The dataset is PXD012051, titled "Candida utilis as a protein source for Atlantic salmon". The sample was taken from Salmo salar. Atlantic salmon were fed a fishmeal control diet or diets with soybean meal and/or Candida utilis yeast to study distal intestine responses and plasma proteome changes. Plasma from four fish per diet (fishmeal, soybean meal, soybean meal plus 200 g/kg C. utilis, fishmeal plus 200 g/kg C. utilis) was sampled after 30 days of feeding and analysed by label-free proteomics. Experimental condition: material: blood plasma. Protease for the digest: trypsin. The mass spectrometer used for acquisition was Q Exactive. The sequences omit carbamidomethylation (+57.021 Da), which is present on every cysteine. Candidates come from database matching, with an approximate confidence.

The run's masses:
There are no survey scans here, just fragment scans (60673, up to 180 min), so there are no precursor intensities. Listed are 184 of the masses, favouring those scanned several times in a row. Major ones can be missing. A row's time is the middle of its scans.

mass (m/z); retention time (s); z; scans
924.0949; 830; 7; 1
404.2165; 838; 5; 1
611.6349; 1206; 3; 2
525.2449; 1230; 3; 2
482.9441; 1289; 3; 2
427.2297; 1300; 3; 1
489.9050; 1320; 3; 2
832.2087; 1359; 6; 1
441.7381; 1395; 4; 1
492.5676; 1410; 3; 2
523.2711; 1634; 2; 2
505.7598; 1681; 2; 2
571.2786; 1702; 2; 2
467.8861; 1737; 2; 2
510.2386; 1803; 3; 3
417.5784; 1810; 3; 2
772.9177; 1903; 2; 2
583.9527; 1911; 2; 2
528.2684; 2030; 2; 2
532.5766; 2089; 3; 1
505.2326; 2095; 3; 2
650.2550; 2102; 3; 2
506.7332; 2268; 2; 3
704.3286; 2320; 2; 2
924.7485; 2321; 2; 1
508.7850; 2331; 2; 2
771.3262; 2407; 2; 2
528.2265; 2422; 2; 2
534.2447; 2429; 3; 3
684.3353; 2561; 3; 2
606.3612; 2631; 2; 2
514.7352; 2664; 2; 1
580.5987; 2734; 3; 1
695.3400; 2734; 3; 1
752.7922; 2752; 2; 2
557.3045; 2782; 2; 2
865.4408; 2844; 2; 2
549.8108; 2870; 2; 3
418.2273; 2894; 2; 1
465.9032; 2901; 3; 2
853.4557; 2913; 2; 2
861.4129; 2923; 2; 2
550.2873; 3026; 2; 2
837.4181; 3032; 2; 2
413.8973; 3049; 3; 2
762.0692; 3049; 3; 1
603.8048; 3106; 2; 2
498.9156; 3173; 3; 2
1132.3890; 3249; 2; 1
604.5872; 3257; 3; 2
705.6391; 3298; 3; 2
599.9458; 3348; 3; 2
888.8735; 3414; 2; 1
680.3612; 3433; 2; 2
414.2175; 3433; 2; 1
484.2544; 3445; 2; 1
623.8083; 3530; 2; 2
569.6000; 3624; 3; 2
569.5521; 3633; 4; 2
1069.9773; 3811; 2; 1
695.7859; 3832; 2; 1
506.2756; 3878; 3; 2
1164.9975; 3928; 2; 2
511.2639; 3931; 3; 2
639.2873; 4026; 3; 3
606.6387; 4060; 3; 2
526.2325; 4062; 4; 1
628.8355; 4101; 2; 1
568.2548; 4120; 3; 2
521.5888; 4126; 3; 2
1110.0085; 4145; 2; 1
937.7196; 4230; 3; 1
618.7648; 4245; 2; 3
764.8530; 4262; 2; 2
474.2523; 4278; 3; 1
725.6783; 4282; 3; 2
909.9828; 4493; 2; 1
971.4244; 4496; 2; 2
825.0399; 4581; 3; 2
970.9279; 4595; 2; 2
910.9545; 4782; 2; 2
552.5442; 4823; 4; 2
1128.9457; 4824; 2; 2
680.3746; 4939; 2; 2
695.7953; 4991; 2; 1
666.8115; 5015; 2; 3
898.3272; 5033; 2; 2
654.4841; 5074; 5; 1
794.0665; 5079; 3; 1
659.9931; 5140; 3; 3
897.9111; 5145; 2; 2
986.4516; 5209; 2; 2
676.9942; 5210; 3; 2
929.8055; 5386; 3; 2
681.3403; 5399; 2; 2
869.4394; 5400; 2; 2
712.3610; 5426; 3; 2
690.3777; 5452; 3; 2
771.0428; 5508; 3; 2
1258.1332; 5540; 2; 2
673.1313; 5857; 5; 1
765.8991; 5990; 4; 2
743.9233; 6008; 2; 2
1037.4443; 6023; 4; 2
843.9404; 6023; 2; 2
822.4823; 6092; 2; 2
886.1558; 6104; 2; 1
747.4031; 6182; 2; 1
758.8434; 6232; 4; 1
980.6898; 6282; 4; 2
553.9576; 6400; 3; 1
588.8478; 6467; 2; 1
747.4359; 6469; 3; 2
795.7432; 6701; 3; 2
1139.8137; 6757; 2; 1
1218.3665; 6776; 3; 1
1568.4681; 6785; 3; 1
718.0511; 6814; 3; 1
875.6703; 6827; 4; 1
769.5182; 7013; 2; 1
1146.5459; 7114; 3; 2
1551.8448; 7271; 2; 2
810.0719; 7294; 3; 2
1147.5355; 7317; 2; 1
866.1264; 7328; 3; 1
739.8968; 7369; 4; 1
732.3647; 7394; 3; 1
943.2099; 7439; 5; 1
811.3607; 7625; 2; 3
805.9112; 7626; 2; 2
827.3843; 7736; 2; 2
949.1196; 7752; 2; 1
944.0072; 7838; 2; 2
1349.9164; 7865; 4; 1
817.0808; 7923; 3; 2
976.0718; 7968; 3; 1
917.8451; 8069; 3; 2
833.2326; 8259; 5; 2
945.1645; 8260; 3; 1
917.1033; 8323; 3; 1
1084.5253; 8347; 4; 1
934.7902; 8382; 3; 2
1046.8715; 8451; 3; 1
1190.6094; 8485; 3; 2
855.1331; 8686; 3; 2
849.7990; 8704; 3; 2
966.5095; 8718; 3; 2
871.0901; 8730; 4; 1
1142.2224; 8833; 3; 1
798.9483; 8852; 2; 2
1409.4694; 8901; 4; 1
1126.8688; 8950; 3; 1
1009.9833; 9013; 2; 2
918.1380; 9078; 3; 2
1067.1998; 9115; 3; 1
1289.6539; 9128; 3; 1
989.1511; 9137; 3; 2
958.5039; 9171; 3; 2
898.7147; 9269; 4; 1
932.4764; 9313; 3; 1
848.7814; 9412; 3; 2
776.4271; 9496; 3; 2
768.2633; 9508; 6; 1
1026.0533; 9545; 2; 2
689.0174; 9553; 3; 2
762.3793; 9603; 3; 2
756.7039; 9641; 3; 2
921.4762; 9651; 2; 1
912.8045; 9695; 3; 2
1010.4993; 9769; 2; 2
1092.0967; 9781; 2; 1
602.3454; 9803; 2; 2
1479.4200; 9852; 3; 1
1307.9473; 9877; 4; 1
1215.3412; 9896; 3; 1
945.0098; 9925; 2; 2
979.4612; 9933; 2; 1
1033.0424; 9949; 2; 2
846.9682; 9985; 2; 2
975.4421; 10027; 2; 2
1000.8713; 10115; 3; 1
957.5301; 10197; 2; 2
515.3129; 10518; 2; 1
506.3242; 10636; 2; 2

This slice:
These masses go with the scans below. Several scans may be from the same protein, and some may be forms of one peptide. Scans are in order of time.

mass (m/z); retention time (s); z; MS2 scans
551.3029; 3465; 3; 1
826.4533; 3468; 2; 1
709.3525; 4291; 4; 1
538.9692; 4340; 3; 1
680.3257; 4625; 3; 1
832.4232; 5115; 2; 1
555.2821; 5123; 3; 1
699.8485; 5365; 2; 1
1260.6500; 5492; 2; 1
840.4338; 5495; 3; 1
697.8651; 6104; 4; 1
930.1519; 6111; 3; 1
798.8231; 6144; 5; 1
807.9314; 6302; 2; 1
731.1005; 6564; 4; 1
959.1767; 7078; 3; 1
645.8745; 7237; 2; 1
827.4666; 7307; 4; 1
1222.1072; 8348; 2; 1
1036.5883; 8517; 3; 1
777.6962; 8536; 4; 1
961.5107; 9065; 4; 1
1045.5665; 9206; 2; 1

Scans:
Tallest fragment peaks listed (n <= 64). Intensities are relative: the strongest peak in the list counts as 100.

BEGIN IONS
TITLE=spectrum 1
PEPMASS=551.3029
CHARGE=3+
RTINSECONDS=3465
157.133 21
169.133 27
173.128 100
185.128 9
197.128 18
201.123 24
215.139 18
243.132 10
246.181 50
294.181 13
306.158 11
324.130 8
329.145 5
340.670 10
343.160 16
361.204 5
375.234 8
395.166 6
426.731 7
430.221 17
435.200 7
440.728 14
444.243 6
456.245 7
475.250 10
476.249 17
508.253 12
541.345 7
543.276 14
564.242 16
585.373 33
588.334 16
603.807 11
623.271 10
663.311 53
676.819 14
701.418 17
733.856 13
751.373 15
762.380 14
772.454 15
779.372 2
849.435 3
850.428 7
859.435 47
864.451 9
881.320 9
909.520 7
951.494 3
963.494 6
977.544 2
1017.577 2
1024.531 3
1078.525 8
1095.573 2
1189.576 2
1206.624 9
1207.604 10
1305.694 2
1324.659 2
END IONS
Fragment assignments:
* 246.181 = y2 +VK
* 361.204 = y3 +D
* 475.250 = y4 +N
* 588.334 = y5 +L
* 701.418 = y6 +I
* 772.454 = y7 +A
* 909.520 = y8 +H
* 1024.531 = y9 +D
* 1095.573 = y10 +A
* 201.123 = b2 +TV
* 444.243 = b4 +KD
* 440.728 = b8++
* 951.494 = b9 +A
* 476.249 = b9++
* 1305.694 = y12-H2O
* 173.128 = a2
* 324.130 = int. ADH
* 329.145 = int. NDV
* 343.160 = int. LND
* 395.166 = int. ADHA
* 456.245 = int. ILND
Possible sequences:
#1 TVKDIADHAILNDVK, probability 99%
Probable second peptide in the scan: IEPVVEEMR, 2+, precursor 551.28. Ions: b2 243.132, y2 306.158, y3 435.200, y4 564.242, y5 663.311, y6 762.380, y7 859.435

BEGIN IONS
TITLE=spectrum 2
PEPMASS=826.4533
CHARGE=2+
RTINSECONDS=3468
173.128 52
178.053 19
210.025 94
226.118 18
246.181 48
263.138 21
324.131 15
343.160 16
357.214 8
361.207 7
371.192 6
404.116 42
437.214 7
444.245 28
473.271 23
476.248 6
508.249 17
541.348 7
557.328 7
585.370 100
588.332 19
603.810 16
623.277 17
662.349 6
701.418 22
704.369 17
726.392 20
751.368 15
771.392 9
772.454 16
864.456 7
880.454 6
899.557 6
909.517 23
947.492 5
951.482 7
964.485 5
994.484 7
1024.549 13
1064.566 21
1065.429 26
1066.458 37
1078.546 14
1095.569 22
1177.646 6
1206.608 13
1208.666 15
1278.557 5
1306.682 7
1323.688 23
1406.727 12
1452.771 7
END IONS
The same neutral mass as scan 1, in a different charge state and at about the same time. The peaks in common include scan 1's y2, y3, y5, y6, y7, y8, y9 and y10.
Fragment assignments:
* 246.181 = y2 +VK
* 361.207 = y3 +D
* 588.332 = y5 +LN
* 701.418 = y6 +I
* 772.454 = y7 +A
* 909.517 = y8 +H
* 1024.549 = y9 +D
* 1095.569 = y10 +A
* 1208.666 = y11 +I
* 1323.688 = y12 +D
* 662.349 = y12++
* 726.392 = y13++ +K
* 444.245 = b4
* 557.328 = b5 +I
* 880.454 = b8 +ADH
* 951.482 = b9 +A
* 476.248 = b9++
* 1064.566 = b10 +I
* 1177.646 = b11 +L
* 1406.727 = b13 +ND
* 1078.546 = y10-NH3
* 1306.682 = y12-NH3
* 173.128 = a2
* 324.131 = int. ADH
* 343.160 = int. LND
* 357.214 = int. KDI
* 437.214 = int. IADH
Possible sequences:
#1 TVKDIADHAILNDVK, probability 99%

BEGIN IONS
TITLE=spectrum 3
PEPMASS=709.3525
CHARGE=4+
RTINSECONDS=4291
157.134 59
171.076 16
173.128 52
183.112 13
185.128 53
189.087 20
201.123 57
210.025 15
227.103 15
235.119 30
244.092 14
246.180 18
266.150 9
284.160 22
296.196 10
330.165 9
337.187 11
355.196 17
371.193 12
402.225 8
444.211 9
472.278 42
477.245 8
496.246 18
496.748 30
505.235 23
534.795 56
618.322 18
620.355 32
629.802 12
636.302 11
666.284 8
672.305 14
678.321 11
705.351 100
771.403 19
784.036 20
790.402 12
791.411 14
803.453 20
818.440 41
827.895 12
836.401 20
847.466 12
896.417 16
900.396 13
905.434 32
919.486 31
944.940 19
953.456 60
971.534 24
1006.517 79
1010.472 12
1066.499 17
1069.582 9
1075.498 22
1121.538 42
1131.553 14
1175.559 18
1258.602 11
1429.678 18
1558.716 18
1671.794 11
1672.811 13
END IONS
Fragment assignments:
* 505.235 = y4
* 618.322 = y5 +L
* 705.351 = y6 +S
* 818.440 = y7 +I
* 919.486 = y8 +T
* 1006.517 = y9 +S
* 1121.538 = y10 +D
* 1258.602 = y11 +H
* 629.802 = y11++
* 1429.678 = y13 +GN
* 1558.716 = y14 +E
* 1671.794 = y15 +I
* 836.401 = y15++
* 953.456 = y17++ +PH
* 1010.472 = y18++ +N
* 1131.553 = y20++ +LE
* 185.128 = b2 +LA
* 678.321 = y12-NH3++
* 827.895 = y15-NH3++
* 896.417 = y16-NH3++
* 944.940 = y17-NH3++
* 1066.499 = y19-NH3++
* 355.196 = b4-H2O
* 157.134 = a2
* 171.076 = int. TS-H2O
* 173.128 = int. SL-CO
* 183.112 = int. SL-H2O
* 189.087 = int. TS
* 201.123 = int. SL
* 235.119 = int. PH
* 244.092 = int. EN
* 330.165 = int. SLE
* 444.211 = int. SLEN
* 477.245 = int. PHIE
* 1672.811 = y15 iso1
Possible sequences:
#1 LATSLSLENPHIEGNHDSTISLNTDR, probability 99%

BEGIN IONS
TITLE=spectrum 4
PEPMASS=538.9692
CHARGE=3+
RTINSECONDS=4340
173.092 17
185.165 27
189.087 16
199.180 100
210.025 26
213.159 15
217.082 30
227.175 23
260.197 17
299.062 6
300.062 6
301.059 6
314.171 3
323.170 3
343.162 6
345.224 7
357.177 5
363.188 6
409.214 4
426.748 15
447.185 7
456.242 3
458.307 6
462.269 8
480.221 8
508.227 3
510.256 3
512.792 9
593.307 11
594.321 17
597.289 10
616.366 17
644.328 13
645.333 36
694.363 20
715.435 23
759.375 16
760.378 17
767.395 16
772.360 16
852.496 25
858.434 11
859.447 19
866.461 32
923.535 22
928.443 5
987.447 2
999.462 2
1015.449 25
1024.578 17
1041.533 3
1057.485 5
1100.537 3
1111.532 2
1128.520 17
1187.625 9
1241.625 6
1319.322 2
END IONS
Fragment assignments:
* 260.197 = y2 +IK
* 616.366 = y5 +NEL
* 715.435 = y6 +V
* 852.496 = y7 +H
* 426.748 = y7++
* 923.535 = y8 +A
* 462.269 = y8++
* 1024.578 = y9 +T
* 512.792 = y9++
* 594.321 = y10++ +Y
* 694.363 = y12++ +AE
* 227.175 = b2 +II
* 1241.625 = b11
* 199.180 = a2
* 173.092 = int. TA
* 314.171 = int. IAE
* 343.162 = int. VNE
* 357.177 = int. NEL
* 456.242 = int. VNEL
* 480.221 = int. HVNE
Possible sequences:
#1 IIAEYTAHVNELIK isolated at M+1, probability 99%

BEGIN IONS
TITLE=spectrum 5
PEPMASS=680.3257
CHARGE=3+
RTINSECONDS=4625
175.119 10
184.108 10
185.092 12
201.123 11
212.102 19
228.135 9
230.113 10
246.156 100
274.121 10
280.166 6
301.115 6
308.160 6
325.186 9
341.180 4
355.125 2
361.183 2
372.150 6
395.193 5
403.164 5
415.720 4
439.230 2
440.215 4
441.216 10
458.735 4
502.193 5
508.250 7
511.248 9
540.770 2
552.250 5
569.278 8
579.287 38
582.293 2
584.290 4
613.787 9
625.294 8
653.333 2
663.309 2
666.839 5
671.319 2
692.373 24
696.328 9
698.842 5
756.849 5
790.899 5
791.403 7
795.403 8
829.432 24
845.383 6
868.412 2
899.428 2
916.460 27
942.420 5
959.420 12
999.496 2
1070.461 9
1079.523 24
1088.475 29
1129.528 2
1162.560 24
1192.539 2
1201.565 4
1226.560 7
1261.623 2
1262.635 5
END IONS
Fragment assignments:
* 175.119 = y1 +R
* 246.156 = y2 +A
* 361.183 = y3 +D
* 508.250 = y4 +F
* 579.287 = y5 +A
* 692.373 = y6 +I
* 829.432 = y7 +H
* 916.460 = y8 +S
* 458.735 = y8++
* 1079.523 = y9 +Y
* 1226.560 = y10 +M(+15.99)
* 613.787 = y10++
* 663.309 = y11++ +V
* 698.842 = y12++ +A
* 230.113 = b2 +QT
* 899.428 = y8-NH3
* 1162.560 = y10-CH4SO
* 1261.623 = y11-CH4SO
* 666.839 = y12-CH4SO++
* 212.102 = b2-H2O
* 325.186 = b3-H2O
* 439.230 = b4-H2O
* 440.215 = b4-NH3
* 511.248 = b5-NH3
* 625.294 = b6-H2O
* 696.328 = b7-H2O
* 795.403 = b8-H2O
* 1192.539 = b11-H2O
* 228.135 = int. IN
* 301.115 = int. NAD
* 372.150 = int. NADA
Possible sequences:
#1 QTINADAVM(+15.99)YSHIAFDAR, probability 99%

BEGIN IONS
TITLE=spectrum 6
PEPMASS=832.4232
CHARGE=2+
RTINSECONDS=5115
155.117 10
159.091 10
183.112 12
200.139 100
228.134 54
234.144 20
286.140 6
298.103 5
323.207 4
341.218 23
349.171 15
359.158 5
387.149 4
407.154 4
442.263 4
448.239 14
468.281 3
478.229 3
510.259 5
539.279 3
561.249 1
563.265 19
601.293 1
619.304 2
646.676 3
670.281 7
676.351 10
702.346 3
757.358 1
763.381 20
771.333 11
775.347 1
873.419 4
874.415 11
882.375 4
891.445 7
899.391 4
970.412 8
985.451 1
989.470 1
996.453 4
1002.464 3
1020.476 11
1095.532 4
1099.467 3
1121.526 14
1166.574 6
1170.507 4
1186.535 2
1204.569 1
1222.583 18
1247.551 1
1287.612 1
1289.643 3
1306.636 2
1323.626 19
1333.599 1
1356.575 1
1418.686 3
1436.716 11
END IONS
Fragment assignments:
* 234.144 = y2 +SK
* 349.171 = y3 +D
* 448.239 = y4 +V
* 563.265 = y5 +D
* 676.351 = y6 +L
* 763.381 = y7 +S
* 891.445 = y8 +Q
* 1020.476 = y9 +E
* 1121.526 = y10 +T
* 1222.583 = y11 +T
* 1323.626 = y12 +T
* 1436.716 = y13 +L
* 228.134 = b2 +NI
* 341.218 = b3 +L
* 442.263 = b4 +T
* 874.415 = y8-NH3
* 1002.464 = y9-H2O
* 1204.569 = y11-H2O
* 323.207 = b3-H2O
* 200.139 = a2
* 359.158 = int. TEQ
Possible sequences:
#1 NILTTTEQSLDVDSK, probability 99%

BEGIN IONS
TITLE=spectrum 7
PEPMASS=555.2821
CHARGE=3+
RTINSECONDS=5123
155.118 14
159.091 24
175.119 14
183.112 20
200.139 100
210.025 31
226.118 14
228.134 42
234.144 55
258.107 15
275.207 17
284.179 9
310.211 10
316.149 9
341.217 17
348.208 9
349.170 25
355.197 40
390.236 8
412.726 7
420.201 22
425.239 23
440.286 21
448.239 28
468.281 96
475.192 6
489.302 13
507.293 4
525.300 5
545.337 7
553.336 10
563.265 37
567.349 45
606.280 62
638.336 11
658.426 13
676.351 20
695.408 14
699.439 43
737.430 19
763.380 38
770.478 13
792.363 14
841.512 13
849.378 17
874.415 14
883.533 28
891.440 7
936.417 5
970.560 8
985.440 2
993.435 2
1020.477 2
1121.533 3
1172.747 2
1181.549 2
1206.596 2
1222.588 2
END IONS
The same neutral mass as scan 6, at another charge and at about the same time. Recurring here: scan 6's y3, y4, y5, y6, y7, y8, y9 and y10.
Fragment assignments:
* 234.144 = y2 +SK
* 349.170 = y3 +D
* 448.239 = y4 +V
* 563.265 = y5 +D
* 676.351 = y6 +L
* 763.380 = y7 +S
* 891.440 = y8 +Q
* 1020.477 = y9 +E
* 1121.533 = y10 +T
* 228.134 = b2 +NI
* 341.217 = b3 +L
* 874.415 = y8-NH3
* 425.239 = b4-NH3
* 525.300 = b5-H2O
* 200.139 = a2
* 316.149 = int. SLD
Possible sequences:
#1 NILTTTEQSLDVDSK, probability 99%

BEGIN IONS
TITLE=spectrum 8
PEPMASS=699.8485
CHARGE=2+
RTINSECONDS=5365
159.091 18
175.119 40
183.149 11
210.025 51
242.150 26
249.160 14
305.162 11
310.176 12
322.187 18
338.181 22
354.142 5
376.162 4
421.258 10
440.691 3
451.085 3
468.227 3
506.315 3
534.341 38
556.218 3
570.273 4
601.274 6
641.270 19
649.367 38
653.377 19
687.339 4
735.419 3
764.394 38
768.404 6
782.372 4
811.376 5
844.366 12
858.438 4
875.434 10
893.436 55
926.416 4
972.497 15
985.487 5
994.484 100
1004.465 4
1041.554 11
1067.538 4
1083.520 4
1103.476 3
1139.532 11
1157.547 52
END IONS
Fragment assignments:
* 175.119 = y1 +R
* 322.187 = y2 +F
* 421.258 = y3 +V
* 534.341 = y4 +L
* 649.367 = y5 +D
* 764.394 = y6 +D
* 893.436 = y7 +E
* 994.484 = y8 +T
* 1157.547 = y9 +Y
* 242.150 = b3 +AGL
* 305.162 = y2-NH3
* 875.434 = y7-H2O
* 1139.532 = y9-H2O
* 570.273 = y9-H2O++
Possible sequences:
#1 AGLYTEDDLVFR, probability 99%

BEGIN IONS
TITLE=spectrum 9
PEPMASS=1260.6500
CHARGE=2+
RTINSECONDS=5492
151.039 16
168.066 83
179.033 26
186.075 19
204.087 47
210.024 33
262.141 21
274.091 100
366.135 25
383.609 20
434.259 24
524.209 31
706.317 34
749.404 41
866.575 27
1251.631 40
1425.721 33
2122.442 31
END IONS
Fragment assignments:
* 434.259 = y4
* 749.404 = y7 +SVE
* 1425.721 = y13
* 524.209 = b5
* 706.317 = b7-H2O
* 1251.631 = precursor-NH3++
Possible sequences:
#1 AEADHSLKLEGTLEYISVESSIK isolated at M+1, probability 60%

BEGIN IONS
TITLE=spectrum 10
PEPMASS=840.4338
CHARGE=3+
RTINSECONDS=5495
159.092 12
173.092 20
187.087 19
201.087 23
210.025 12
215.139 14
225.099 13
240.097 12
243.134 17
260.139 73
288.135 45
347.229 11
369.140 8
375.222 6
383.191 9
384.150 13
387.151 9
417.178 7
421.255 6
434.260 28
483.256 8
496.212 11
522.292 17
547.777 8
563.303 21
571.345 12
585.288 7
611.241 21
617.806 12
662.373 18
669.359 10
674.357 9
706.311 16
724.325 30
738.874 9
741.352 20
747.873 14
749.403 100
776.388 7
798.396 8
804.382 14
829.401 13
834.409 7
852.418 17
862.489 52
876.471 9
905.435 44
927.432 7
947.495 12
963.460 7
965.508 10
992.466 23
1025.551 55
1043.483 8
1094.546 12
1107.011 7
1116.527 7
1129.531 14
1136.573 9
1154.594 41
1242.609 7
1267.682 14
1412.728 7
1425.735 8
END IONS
Fragment assignments:
* 347.229 = y3 +SIK
* 434.260 = y4 +S
* 563.303 = y5 +E
* 662.373 = y6 +V
* 749.403 = y7 +S
* 862.489 = y8 +I
* 1025.551 = y9 +Y
* 1154.594 = y10 +E
* 1267.682 = y11 +L
* 1425.735 = y13 +GT
* 201.087 = b2 +AE
* 387.151 = b4 +AD
* 611.241 = b6 +HS
* 724.325 = b7 +L
* 852.418 = b8 +K
* 965.508 = b9 +L
* 483.256 = b9++
* 1094.546 = b10 +E
* 547.777 = b10++
* 747.873 = b14++
* 829.401 = b15++ +Y
* 1136.573 = y10-H2O
* 369.140 = b4-H2O
* 706.311 = b7-H2O
* 834.409 = b8-H2O
* 947.495 = b9-H2O
* 617.806 = b12-H2O++
* 738.874 = b14-H2O++
* 173.092 = a2
* 215.139 = int. TL
* 225.099 = int. HS
* 243.134 = int. LE
Possible sequences:
#1 AEADHSLKLEGTLEYISVESSIK, probability 99%

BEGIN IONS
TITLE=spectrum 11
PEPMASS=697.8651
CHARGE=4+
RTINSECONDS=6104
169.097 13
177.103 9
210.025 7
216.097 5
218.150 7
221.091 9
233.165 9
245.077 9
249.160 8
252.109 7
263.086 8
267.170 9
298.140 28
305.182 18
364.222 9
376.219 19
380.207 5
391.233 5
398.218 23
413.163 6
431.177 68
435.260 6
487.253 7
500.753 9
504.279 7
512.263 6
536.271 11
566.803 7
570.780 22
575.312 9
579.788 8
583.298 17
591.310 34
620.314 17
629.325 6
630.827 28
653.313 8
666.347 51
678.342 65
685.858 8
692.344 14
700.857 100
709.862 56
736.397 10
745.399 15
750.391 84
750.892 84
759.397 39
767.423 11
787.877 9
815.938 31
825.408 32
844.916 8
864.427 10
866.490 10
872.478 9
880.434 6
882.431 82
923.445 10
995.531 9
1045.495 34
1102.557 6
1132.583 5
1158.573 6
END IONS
Fragment assignments:
* 218.150 = y2 +AK
* 305.182 = y3 +S
* 376.219 = y4 +A
* 504.279 = y5 +Q
* 591.310 = y6 +S
* 678.342 = y7 +S
* 825.408 = y8 +F
* 882.431 = y9 +G
* 1045.495 = y10 +Y
* 1158.573 = y11 +I
* 579.788 = y11++
* 398.218 = b3 +FIH
* 512.263 = b4 +N
* 583.298 = b5 +A
* 767.423 = b7 +LA
* 866.490 = b8 +V
* 995.531 = b9 +E
* 1132.583 = b10 +H
* 566.803 = b10++
* 630.827 = b11++ +Q
* 666.347 = b12++ +A
* 709.862 = b13++ +S
* 759.397 = b14++ +V
* 815.938 = b15++ +I
* 872.478 = b16++ +I
* 487.253 = y5-NH3
* 864.427 = y9-H2O
* 380.207 = b3-H2O
* 750.391 = b7-NH3
* 700.857 = b13-H2O++
* 233.165 = a2
* 216.097 = int. SQ
* 221.091 = int. YG
* 252.109 = int. HN
Possible sequences:
#1 FIHNALAVEHQASVIIYGFSSQASAK, probability 99%

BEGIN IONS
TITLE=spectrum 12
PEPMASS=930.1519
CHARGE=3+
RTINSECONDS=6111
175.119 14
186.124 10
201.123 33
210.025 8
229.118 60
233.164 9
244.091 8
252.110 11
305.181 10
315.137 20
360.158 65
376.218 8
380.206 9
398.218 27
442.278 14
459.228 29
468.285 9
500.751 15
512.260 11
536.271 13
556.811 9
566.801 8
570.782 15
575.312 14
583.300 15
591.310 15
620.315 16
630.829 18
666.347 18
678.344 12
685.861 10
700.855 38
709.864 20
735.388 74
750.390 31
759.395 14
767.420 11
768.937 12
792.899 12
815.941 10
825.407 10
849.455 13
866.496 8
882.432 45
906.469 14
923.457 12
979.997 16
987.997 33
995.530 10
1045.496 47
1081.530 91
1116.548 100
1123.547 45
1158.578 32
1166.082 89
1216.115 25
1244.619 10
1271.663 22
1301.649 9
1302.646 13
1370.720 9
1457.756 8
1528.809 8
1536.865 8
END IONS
The same neutral mass as scan 11, at another charge and at about the same time. Shared peaks include scan 11's y3, y4, y6, y7, y8, y9, y10 and y11.
Fragment assignments:
* 305.181 = y3 +SAK
* 376.218 = y4 +A
* 591.310 = y6 +SQ
* 678.344 = y7 +S
* 825.407 = y8 +F
* 882.432 = y9 +G
* 1045.496 = y10 +Y
* 1158.578 = y11 +I
* 1271.663 = y12 +I
* 1370.720 = y13 +V
* 685.861 = y13++
* 1457.756 = y14 +S
* 1528.809 = y15 +A
* 398.218 = b3 +FIH
* 512.260 = b4 +N
* 583.300 = b5 +A
* 767.420 = b7 +LA
* 866.496 = b8 +V
* 995.530 = b9 +E
* 566.801 = b10++ +H
* 630.829 = b11++ +Q
* 666.347 = b12++ +A
* 709.864 = b13++ +S
* 759.395 = b14++ +V
* 815.941 = b15++ +I
* 201.123 = y2-NH3
* 570.782 = y11-H2O++
* 380.206 = b3-H2O
* 750.390 = b7-NH3
* 849.455 = b8-NH3
* 700.855 = b13-H2O++
* 233.164 = a2
Possible sequences:
#1 FIHNALAVEHQASVIIYGFSSQASAK, probability 99%

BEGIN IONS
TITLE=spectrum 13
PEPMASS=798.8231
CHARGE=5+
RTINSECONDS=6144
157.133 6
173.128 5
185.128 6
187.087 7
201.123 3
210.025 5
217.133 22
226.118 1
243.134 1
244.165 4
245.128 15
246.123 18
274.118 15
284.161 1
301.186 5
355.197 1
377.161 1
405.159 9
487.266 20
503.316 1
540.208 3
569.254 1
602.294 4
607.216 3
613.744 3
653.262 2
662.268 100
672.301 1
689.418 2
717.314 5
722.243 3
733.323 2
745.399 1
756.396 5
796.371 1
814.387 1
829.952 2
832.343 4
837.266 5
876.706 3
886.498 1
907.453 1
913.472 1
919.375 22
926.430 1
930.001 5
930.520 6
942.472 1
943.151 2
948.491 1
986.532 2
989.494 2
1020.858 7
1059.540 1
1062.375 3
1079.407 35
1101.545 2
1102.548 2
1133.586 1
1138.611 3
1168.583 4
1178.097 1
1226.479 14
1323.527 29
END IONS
Fragment assignments:
* 503.316 = y5
* 689.418 = y7 +SV
* 829.952 = y16++
* 886.498 = y17++ +L
* 930.001 = y18++ +S
* 1101.545 = y31+++
* 185.128 = b2 +LA
* 201.123 = y2-NH3
* 355.197 = b4-H2O
* 157.133 = a2
Possible sequences:
#1 LATSLSLENPHIEGNHDSTISLNTDRLEAAVSVATIAK isolated at M+2, probability 55%

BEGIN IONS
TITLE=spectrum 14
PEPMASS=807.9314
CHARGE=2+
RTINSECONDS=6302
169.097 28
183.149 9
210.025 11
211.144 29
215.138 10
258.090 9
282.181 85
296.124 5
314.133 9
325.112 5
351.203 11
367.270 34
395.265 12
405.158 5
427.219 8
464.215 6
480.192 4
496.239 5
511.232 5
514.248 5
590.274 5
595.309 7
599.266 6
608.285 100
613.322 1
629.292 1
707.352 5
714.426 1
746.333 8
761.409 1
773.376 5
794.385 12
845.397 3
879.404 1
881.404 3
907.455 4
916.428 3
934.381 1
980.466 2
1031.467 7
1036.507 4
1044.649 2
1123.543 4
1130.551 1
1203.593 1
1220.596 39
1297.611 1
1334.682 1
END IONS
Fragment assignments:
* 351.203 = y3 +FGK
* 511.232 = y4 +C
* 608.285 = y5 +P
* 707.352 = y6 +V
* 794.385 = y7 +S
* 1036.507 = y9 +EI
* 1123.543 = y10 +S
* 1220.596 = y11 +P
* 211.144 = b2 +LP
* 282.181 = b3 +A
* 395.265 = b4 +I
* 183.149 = a2
* 367.270 = a4
* 169.097 = int. PA
* 258.090 = int. PC
* 296.124 = int. PSE-H2O
* 314.133 = int. PSE
* 405.158 = int. PCF
* 427.219 = int. IPSE
* 514.248 = int. PSEIS
* 595.309 = int. PAIPSE
* 613.322 = int. PSEISV
Possible sequences:
#1 LPAIPSEISVPCFGK, probability 99%

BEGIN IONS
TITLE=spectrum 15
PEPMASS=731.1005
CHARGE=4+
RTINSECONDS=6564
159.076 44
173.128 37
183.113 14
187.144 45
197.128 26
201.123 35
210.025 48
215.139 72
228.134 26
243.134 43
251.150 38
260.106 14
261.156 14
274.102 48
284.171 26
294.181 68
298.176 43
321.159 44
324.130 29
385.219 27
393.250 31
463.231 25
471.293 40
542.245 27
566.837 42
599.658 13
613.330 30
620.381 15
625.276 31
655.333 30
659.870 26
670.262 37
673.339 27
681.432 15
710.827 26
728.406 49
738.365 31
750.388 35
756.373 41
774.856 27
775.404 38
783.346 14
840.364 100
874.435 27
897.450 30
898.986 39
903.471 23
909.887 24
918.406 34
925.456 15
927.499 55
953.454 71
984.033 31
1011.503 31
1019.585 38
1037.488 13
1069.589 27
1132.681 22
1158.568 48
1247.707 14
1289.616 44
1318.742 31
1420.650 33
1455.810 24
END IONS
Fragment assignments:
* 284.171 = y2 +HK
* 385.219 = y3 +T
* 613.330 = y5 +EV
* 750.388 = y6 +H
* 897.450 = y7 +F
* 1011.503 = y8 +N
* 1158.568 = y9 +F
* 1289.616 = y10 +M
* 1420.650 = y11 +M
* 710.827 = y11++
* 774.856 = y13++ +GA
* 243.134 = b2 +LE
* 673.339 = b6
* 542.245 = b5-H2O
* 655.333 = b6-H2O
* 756.373 = b7-H2O
* 215.139 = a2
* 260.106 = int. GAM
Possible sequences:
#1 LEDTTITLTVGNDGAMMFNFHEVTHK, probability 90%

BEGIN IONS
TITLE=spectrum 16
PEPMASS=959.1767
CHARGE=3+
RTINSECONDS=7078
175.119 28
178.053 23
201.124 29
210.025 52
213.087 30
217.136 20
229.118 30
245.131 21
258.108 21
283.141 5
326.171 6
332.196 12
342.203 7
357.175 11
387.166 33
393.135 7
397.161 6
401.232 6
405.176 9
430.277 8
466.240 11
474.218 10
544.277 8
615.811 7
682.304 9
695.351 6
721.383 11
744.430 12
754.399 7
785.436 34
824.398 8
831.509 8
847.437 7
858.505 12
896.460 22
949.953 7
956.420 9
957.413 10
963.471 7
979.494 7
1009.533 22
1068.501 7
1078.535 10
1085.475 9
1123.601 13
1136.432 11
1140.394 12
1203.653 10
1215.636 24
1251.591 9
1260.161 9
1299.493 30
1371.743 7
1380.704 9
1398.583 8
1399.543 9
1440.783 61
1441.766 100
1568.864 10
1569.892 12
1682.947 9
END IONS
Fragment assignments:
* 175.119 = y1 +R
* 430.277 = y4 +ALA
* 858.505 = y8
* 1441.766 = y13
* 721.383 = y13++
* 785.436 = y14++ +K
* 1682.947 = y15 +I
* 229.118 = b2 +ID
* 342.203 = b3 +L
* 682.304 = b6-NH3
* 201.124 = a2
* 332.196 = int. FAI
* 357.175 = int. DLQ
Possible sequences:
#1 IDLQNDYFAIIKPETQQIN(+0.98)TVALAR, probability 55%
#2 IDLQNDYFAIIKPETQQ(+0.98)INTVALAR, probability 5%
The fragments leave the site open.

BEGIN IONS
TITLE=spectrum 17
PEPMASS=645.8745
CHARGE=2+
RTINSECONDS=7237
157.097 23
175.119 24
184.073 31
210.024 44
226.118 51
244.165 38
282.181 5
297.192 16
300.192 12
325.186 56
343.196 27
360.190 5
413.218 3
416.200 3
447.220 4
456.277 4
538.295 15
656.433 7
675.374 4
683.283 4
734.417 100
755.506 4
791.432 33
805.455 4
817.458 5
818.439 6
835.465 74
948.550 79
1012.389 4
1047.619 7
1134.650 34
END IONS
Fragment assignments:
* 175.119 = y1 +R
* 538.295 = y4 +YSI
* 734.417 = y6 +PV
* 835.465 = y7 +T
* 948.550 = y8 +I
* 1047.619 = y9 +V
* 1134.650 = y10 +S
* 157.097 = b1 +(+43.01)-I
* 343.196 = b3 +SV
* 456.277 = b4 +I
* 817.458 = y7-H2O
* 818.439 = y7-NH3
* 226.118 = b2-H2O
* 325.186 = b3-H2O
* 282.181 = int. SVI-H2O
* 300.192 = int. SVI
* 360.190 = int. PVY
* 447.220 = int. PVYS
Possible sequences:
#1 (+43.01)-ISVITPVYSIR, probability 90%

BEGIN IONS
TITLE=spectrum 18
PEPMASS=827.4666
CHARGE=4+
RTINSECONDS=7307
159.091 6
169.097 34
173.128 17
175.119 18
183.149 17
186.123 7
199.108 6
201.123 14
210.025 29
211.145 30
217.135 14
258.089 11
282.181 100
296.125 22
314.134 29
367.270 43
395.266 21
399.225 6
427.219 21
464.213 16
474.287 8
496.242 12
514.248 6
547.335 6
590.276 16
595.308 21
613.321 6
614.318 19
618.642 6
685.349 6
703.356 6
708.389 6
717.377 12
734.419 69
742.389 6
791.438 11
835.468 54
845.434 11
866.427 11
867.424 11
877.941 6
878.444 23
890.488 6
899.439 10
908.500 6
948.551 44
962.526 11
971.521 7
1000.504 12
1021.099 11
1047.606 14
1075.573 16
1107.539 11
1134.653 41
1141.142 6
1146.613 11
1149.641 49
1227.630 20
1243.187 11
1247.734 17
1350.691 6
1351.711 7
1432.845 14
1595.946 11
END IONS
Fragment assignments:
* 175.119 = y1 +R
* 734.419 = y6
* 835.468 = y7 +T
* 948.551 = y8 +I
* 1047.606 = y9 +V
* 1134.653 = y10 +S
* 1247.734 = y11 +I
* 1432.845 = y13 +GK
* 1021.099 = y18++
* 1149.641 = y20++ +PC
* 211.145 = b2 +LP
* 282.181 = b3 +A
* 395.266 = b4 +I
* 708.389 = b7 +PSE
* 908.500 = b9 +IS
* 890.488 = b9-H2O
* 183.149 = a2
* 367.270 = a4
* 169.097 = int. PA
* 173.128 = int. IS-CO
* 186.123 = int. GK
* 199.108 = int. TP
* 201.123 = int. IS
* 258.089 = int. PC
* 296.125 = int. PSE-H2O
* 314.134 = int. PSE
* 427.219 = int. IPSE
* 514.248 = int. PSEIS
* 590.276 = int. PCFGK
* 595.308 = int. PAIPSE
* 613.321 = int. PSEISV
* 703.356 = int. PCFGKL
Possible sequences:
#1 LPAIPSEISVPCFGKLYGKISVITPVYSIR isolated at M+2, probability 99%

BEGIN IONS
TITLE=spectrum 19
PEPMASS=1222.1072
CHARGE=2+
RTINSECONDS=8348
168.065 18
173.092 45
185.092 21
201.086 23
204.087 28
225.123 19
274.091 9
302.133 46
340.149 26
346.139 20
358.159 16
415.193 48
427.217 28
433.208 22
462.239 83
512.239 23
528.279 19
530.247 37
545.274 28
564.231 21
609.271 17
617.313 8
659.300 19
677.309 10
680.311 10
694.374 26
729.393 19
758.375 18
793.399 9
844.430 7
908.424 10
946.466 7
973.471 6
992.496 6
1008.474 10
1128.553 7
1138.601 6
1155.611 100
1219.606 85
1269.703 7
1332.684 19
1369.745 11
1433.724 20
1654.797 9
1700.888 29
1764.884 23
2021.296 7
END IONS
Fragment assignments:
* 462.239 = y4
* 609.271 = y5 +M(+15.99)
* 680.311 = y6 +A
* 793.399 = y7 +L
* 908.424 = y8 +D
* 1219.606 = y11 +PLT
* 1332.684 = y12 +I
* 1433.724 = y13 +T
* 1764.884 = y16 +PSF
* 173.092 = b2 +TA
* 302.133 = b3 +E
* 530.247 = b5 +LD
* 677.309 = b6 +F
* 1008.474 = b9 +PSF
* 545.274 = y5-CH4SO
* 729.393 = y7-CH4SO
* 1155.611 = y11-CH4SO
* 1369.745 = y13-CH4SO
* 1700.888 = y16-CH4SO
* 512.239 = b5-H2O
* 659.300 = b6-H2O
* 185.092 = int. PS
* 201.086 = int. AE
* 340.149 = int. ELD-H2O
* 358.159 = int. ELD
* 427.217 = int. PLTD
* 433.208 = int. PSFT
Possible sequences:
#1 TAELDFPSFTIPLTDLAM(+15.99)PSMK isolated at M+2, probability 99%

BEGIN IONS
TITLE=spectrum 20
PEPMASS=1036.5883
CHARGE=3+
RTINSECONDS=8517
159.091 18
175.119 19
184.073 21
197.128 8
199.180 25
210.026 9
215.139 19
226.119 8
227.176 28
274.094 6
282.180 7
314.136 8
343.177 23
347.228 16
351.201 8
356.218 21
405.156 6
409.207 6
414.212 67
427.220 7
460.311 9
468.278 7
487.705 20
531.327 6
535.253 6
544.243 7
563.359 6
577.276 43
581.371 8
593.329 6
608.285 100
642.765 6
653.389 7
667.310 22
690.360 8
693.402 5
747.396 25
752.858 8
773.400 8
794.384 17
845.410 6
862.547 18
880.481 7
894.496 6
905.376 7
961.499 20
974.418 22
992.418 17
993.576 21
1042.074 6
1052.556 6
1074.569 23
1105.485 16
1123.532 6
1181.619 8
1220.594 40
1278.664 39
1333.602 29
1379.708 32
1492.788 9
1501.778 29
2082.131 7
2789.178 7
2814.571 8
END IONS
Fragment assignments:
* 351.201 = y3 +FGK
* 608.285 = y5 +PC
* 794.384 = y7 +SV
* 1123.532 = y10 +SEI
* 1220.594 = y11 +P
* 1501.778 = y14 +PAI
* 2082.131 = y19
* 227.176 = b2 +LL
* 356.218 = b3 +E
* 653.389 = b6-H2O
* 199.180 = a2
* 282.180 = int. LPA
* 314.136 = int. PSE
* 405.156 = int. PCF
* 427.220 = int. IPSE
* 468.278 = int. PEIK
Possible sequences:
#1 LLEITTLQIPEIKLPAIPSEISVPCFGK isolated at M+1, probability 90%

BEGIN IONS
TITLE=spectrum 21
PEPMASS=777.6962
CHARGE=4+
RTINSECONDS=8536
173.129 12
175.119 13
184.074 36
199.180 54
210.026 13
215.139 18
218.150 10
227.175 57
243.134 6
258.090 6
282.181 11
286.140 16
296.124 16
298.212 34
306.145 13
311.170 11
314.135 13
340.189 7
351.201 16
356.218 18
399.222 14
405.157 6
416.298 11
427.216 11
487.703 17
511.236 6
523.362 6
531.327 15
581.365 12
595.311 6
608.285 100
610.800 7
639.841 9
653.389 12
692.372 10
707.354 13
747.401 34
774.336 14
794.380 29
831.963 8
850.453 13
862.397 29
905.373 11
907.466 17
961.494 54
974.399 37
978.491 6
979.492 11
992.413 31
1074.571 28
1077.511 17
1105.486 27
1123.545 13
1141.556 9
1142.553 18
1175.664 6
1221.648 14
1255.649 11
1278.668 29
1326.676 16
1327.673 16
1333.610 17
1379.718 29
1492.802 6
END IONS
Fragment assignments:
* 351.201 = y3 +FGK
* 511.236 = y4 +C
* 608.285 = y5 +P
* 707.354 = y6 +V
* 794.380 = y7 +S
* 907.466 = y8 +I
* 1123.545 = y10 +SE
* 610.800 = y11++ +P
* 227.175 = b2 +LL
* 356.218 = b3 +E
* 653.389 = b6-H2O
* 199.180 = a2
* 282.181 = int. LPA
* 296.124 = int. PSE-H2O
* 314.135 = int. PSE
* 340.189 = int. IPE
* 405.157 = int. PCF
* 427.216 = int. IPSE
* 581.365 = int. PEIKL
* 595.311 = int. PAIPSE
Possible sequences:
#1 LLEITTLQIPEIKLPAIPSEISVPCFGK isolated at M+1, probability 90%

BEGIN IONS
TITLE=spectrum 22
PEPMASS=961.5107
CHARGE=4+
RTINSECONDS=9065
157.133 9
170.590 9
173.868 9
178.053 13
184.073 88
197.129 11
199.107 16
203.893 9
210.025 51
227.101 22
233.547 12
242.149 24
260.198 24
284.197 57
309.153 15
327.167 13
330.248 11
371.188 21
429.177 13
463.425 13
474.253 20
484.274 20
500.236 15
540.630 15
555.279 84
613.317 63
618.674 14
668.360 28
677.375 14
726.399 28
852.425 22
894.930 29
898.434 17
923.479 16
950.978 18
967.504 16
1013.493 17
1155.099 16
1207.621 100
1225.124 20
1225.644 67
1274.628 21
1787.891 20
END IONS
Fragment assignments:
* 260.198 = y2 +IK
* 1207.621 = y11
* 1225.124 = y22++
* 242.149 = b2 +IQ
* 371.188 = b3 +E
* 484.274 = b4 +I
* 613.317 = b5 +E
* 726.399 = b6 +I
* 284.197 = int. ILG
* 309.153 = int. PTQ-H2O
* 327.167 = int. PTQ
* 500.236 = int. QEIE
* 668.360 = int. PTQLDI
Possible sequences:
#1 IQEIEIPTQLDIPEFTILGFHTVPATTISFDDIK isolated at M+1, probability 60%

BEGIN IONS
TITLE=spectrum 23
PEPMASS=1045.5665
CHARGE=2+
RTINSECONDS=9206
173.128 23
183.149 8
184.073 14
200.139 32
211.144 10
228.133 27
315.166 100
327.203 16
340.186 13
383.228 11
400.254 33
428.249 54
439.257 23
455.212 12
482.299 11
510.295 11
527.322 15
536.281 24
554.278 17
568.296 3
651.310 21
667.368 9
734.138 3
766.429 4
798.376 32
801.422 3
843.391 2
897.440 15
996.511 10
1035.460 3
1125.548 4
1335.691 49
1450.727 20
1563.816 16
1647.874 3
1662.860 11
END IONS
Fragment assignments:
* 536.281 = y4
* 651.310 = y5 +D
* 798.376 = y6 +F
* 897.440 = y7 +V
* 996.511 = y8 +V
* 1125.548 = y9 +E
* 1335.691 = y11 +PI
* 1450.727 = y12 +D
* 1563.816 = y13 +I
* 1662.860 = y14 +V
* 315.166 = b3 +SLN
* 428.249 = b4 +I
* 527.322 = b5 +V
* 554.278 = y9-H2O++
* 510.295 = b5-NH3
* 173.128 = a2
* 400.254 = a4
* 183.149 = int. PI-CO
* 200.139 = int. LN-CO
* 211.144 = int. PI
* 228.133 = int. LN
* 327.203 = int. NIV
* 340.186 = int. PIE
* 439.257 = int. IDPI
* 455.212 = int. DPIE
Possible sequences:
#1 SLNIVIDPIEVVFDFQNK, probability 99%

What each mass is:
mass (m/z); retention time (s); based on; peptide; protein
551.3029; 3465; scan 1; TVKDIADHAILNDVK; apobb.1
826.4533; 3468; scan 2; TVKDIADHAILNDVK; apobb.1
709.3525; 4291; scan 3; LATSLSLENPHIEGNHDSTISLNTDR; apobb.1
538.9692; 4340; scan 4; IIAEYTAHVNELIK isolated at M+1; apobb.1
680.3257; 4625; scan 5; QTINADAVM(+15.99)YSHIAFDAR; apobb.1
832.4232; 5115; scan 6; NILTTTEQSLDVDSK; apobb.1
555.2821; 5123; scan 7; NILTTTEQSLDVDSK; apobb.1
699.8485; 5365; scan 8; AGLYTEDDLVFR; apobb.1
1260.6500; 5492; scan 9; AEADHSLKLEGTLEYISVESSIK isolated at M+1 (uncertain); apobb.1, if the peptide is right
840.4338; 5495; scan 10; AEADHSLKLEGTLEYISVESSIK; apobb.1
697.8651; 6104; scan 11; FIHNALAVEHQASVIIYGFSSQASAK; apobb.1
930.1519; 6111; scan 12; FIHNALAVEHQASVIIYGFSSQASAK; apobb.1
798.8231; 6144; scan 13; LATSLSLENPHIEGNHDSTISLNTDRLEAAVSVATIAK isolated at M+2 (uncertain); apobb.1, if the peptide is right
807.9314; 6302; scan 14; LPAIPSEISVPCFGK; apobb.1
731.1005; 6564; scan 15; LEDTTITLTVGNDGAMMFNFHEVTHK; apobb.1
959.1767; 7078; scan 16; IDLQNDYFAIIKPETQQIN(+0.98)TVALAR (uncertain); apobb.1, if the peptide is right
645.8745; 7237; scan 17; (+43.01)-ISVITPVYSIR; apobb.1
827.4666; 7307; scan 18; LPAIPSEISVPCFGKLYGKISVITPVYSIR isolated at M+2; apobb.1
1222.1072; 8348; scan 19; TAELDFPSFTIPLTDLAM(+15.99)PSMK isolated at M+2; apobb.1
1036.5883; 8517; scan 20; LLEITTLQIPEIKLPAIPSEISVPCFGK isolated at M+1; apobb.1
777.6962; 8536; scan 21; LLEITTLQIPEIKLPAIPSEISVPCFGK isolated at M+1; apobb.1
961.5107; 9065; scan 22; IQEIEIPTQLDIPEFTILGFHTVPATTISFDDIK isolated at M+1 (uncertain); apobb.1, if the peptide is right
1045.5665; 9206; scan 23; SLNIVIDPIEVVFDFQNK; apobb.1

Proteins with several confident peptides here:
- Scans 1, 2, 3, 4, 5, 6, 7, 8, 10, 11, 12, 14, 15, 17, 18, 19, 20, 21 and 23: 15 peptides of Apolipoprotein B-100 isoform X1 (apobb.1, A0A1S3M8X5). These scans cover residues 2309-2322, 2362-2376, 2450-2471, 2571-2613, 2672-2697, 2756-2781, 2810-2827, 2874-2891, 2998-3012, 3043-3054, 3084-3109 and 3166-3188 of its 3630 residues. Scans 9, 13, 16 and 22 may belong here too.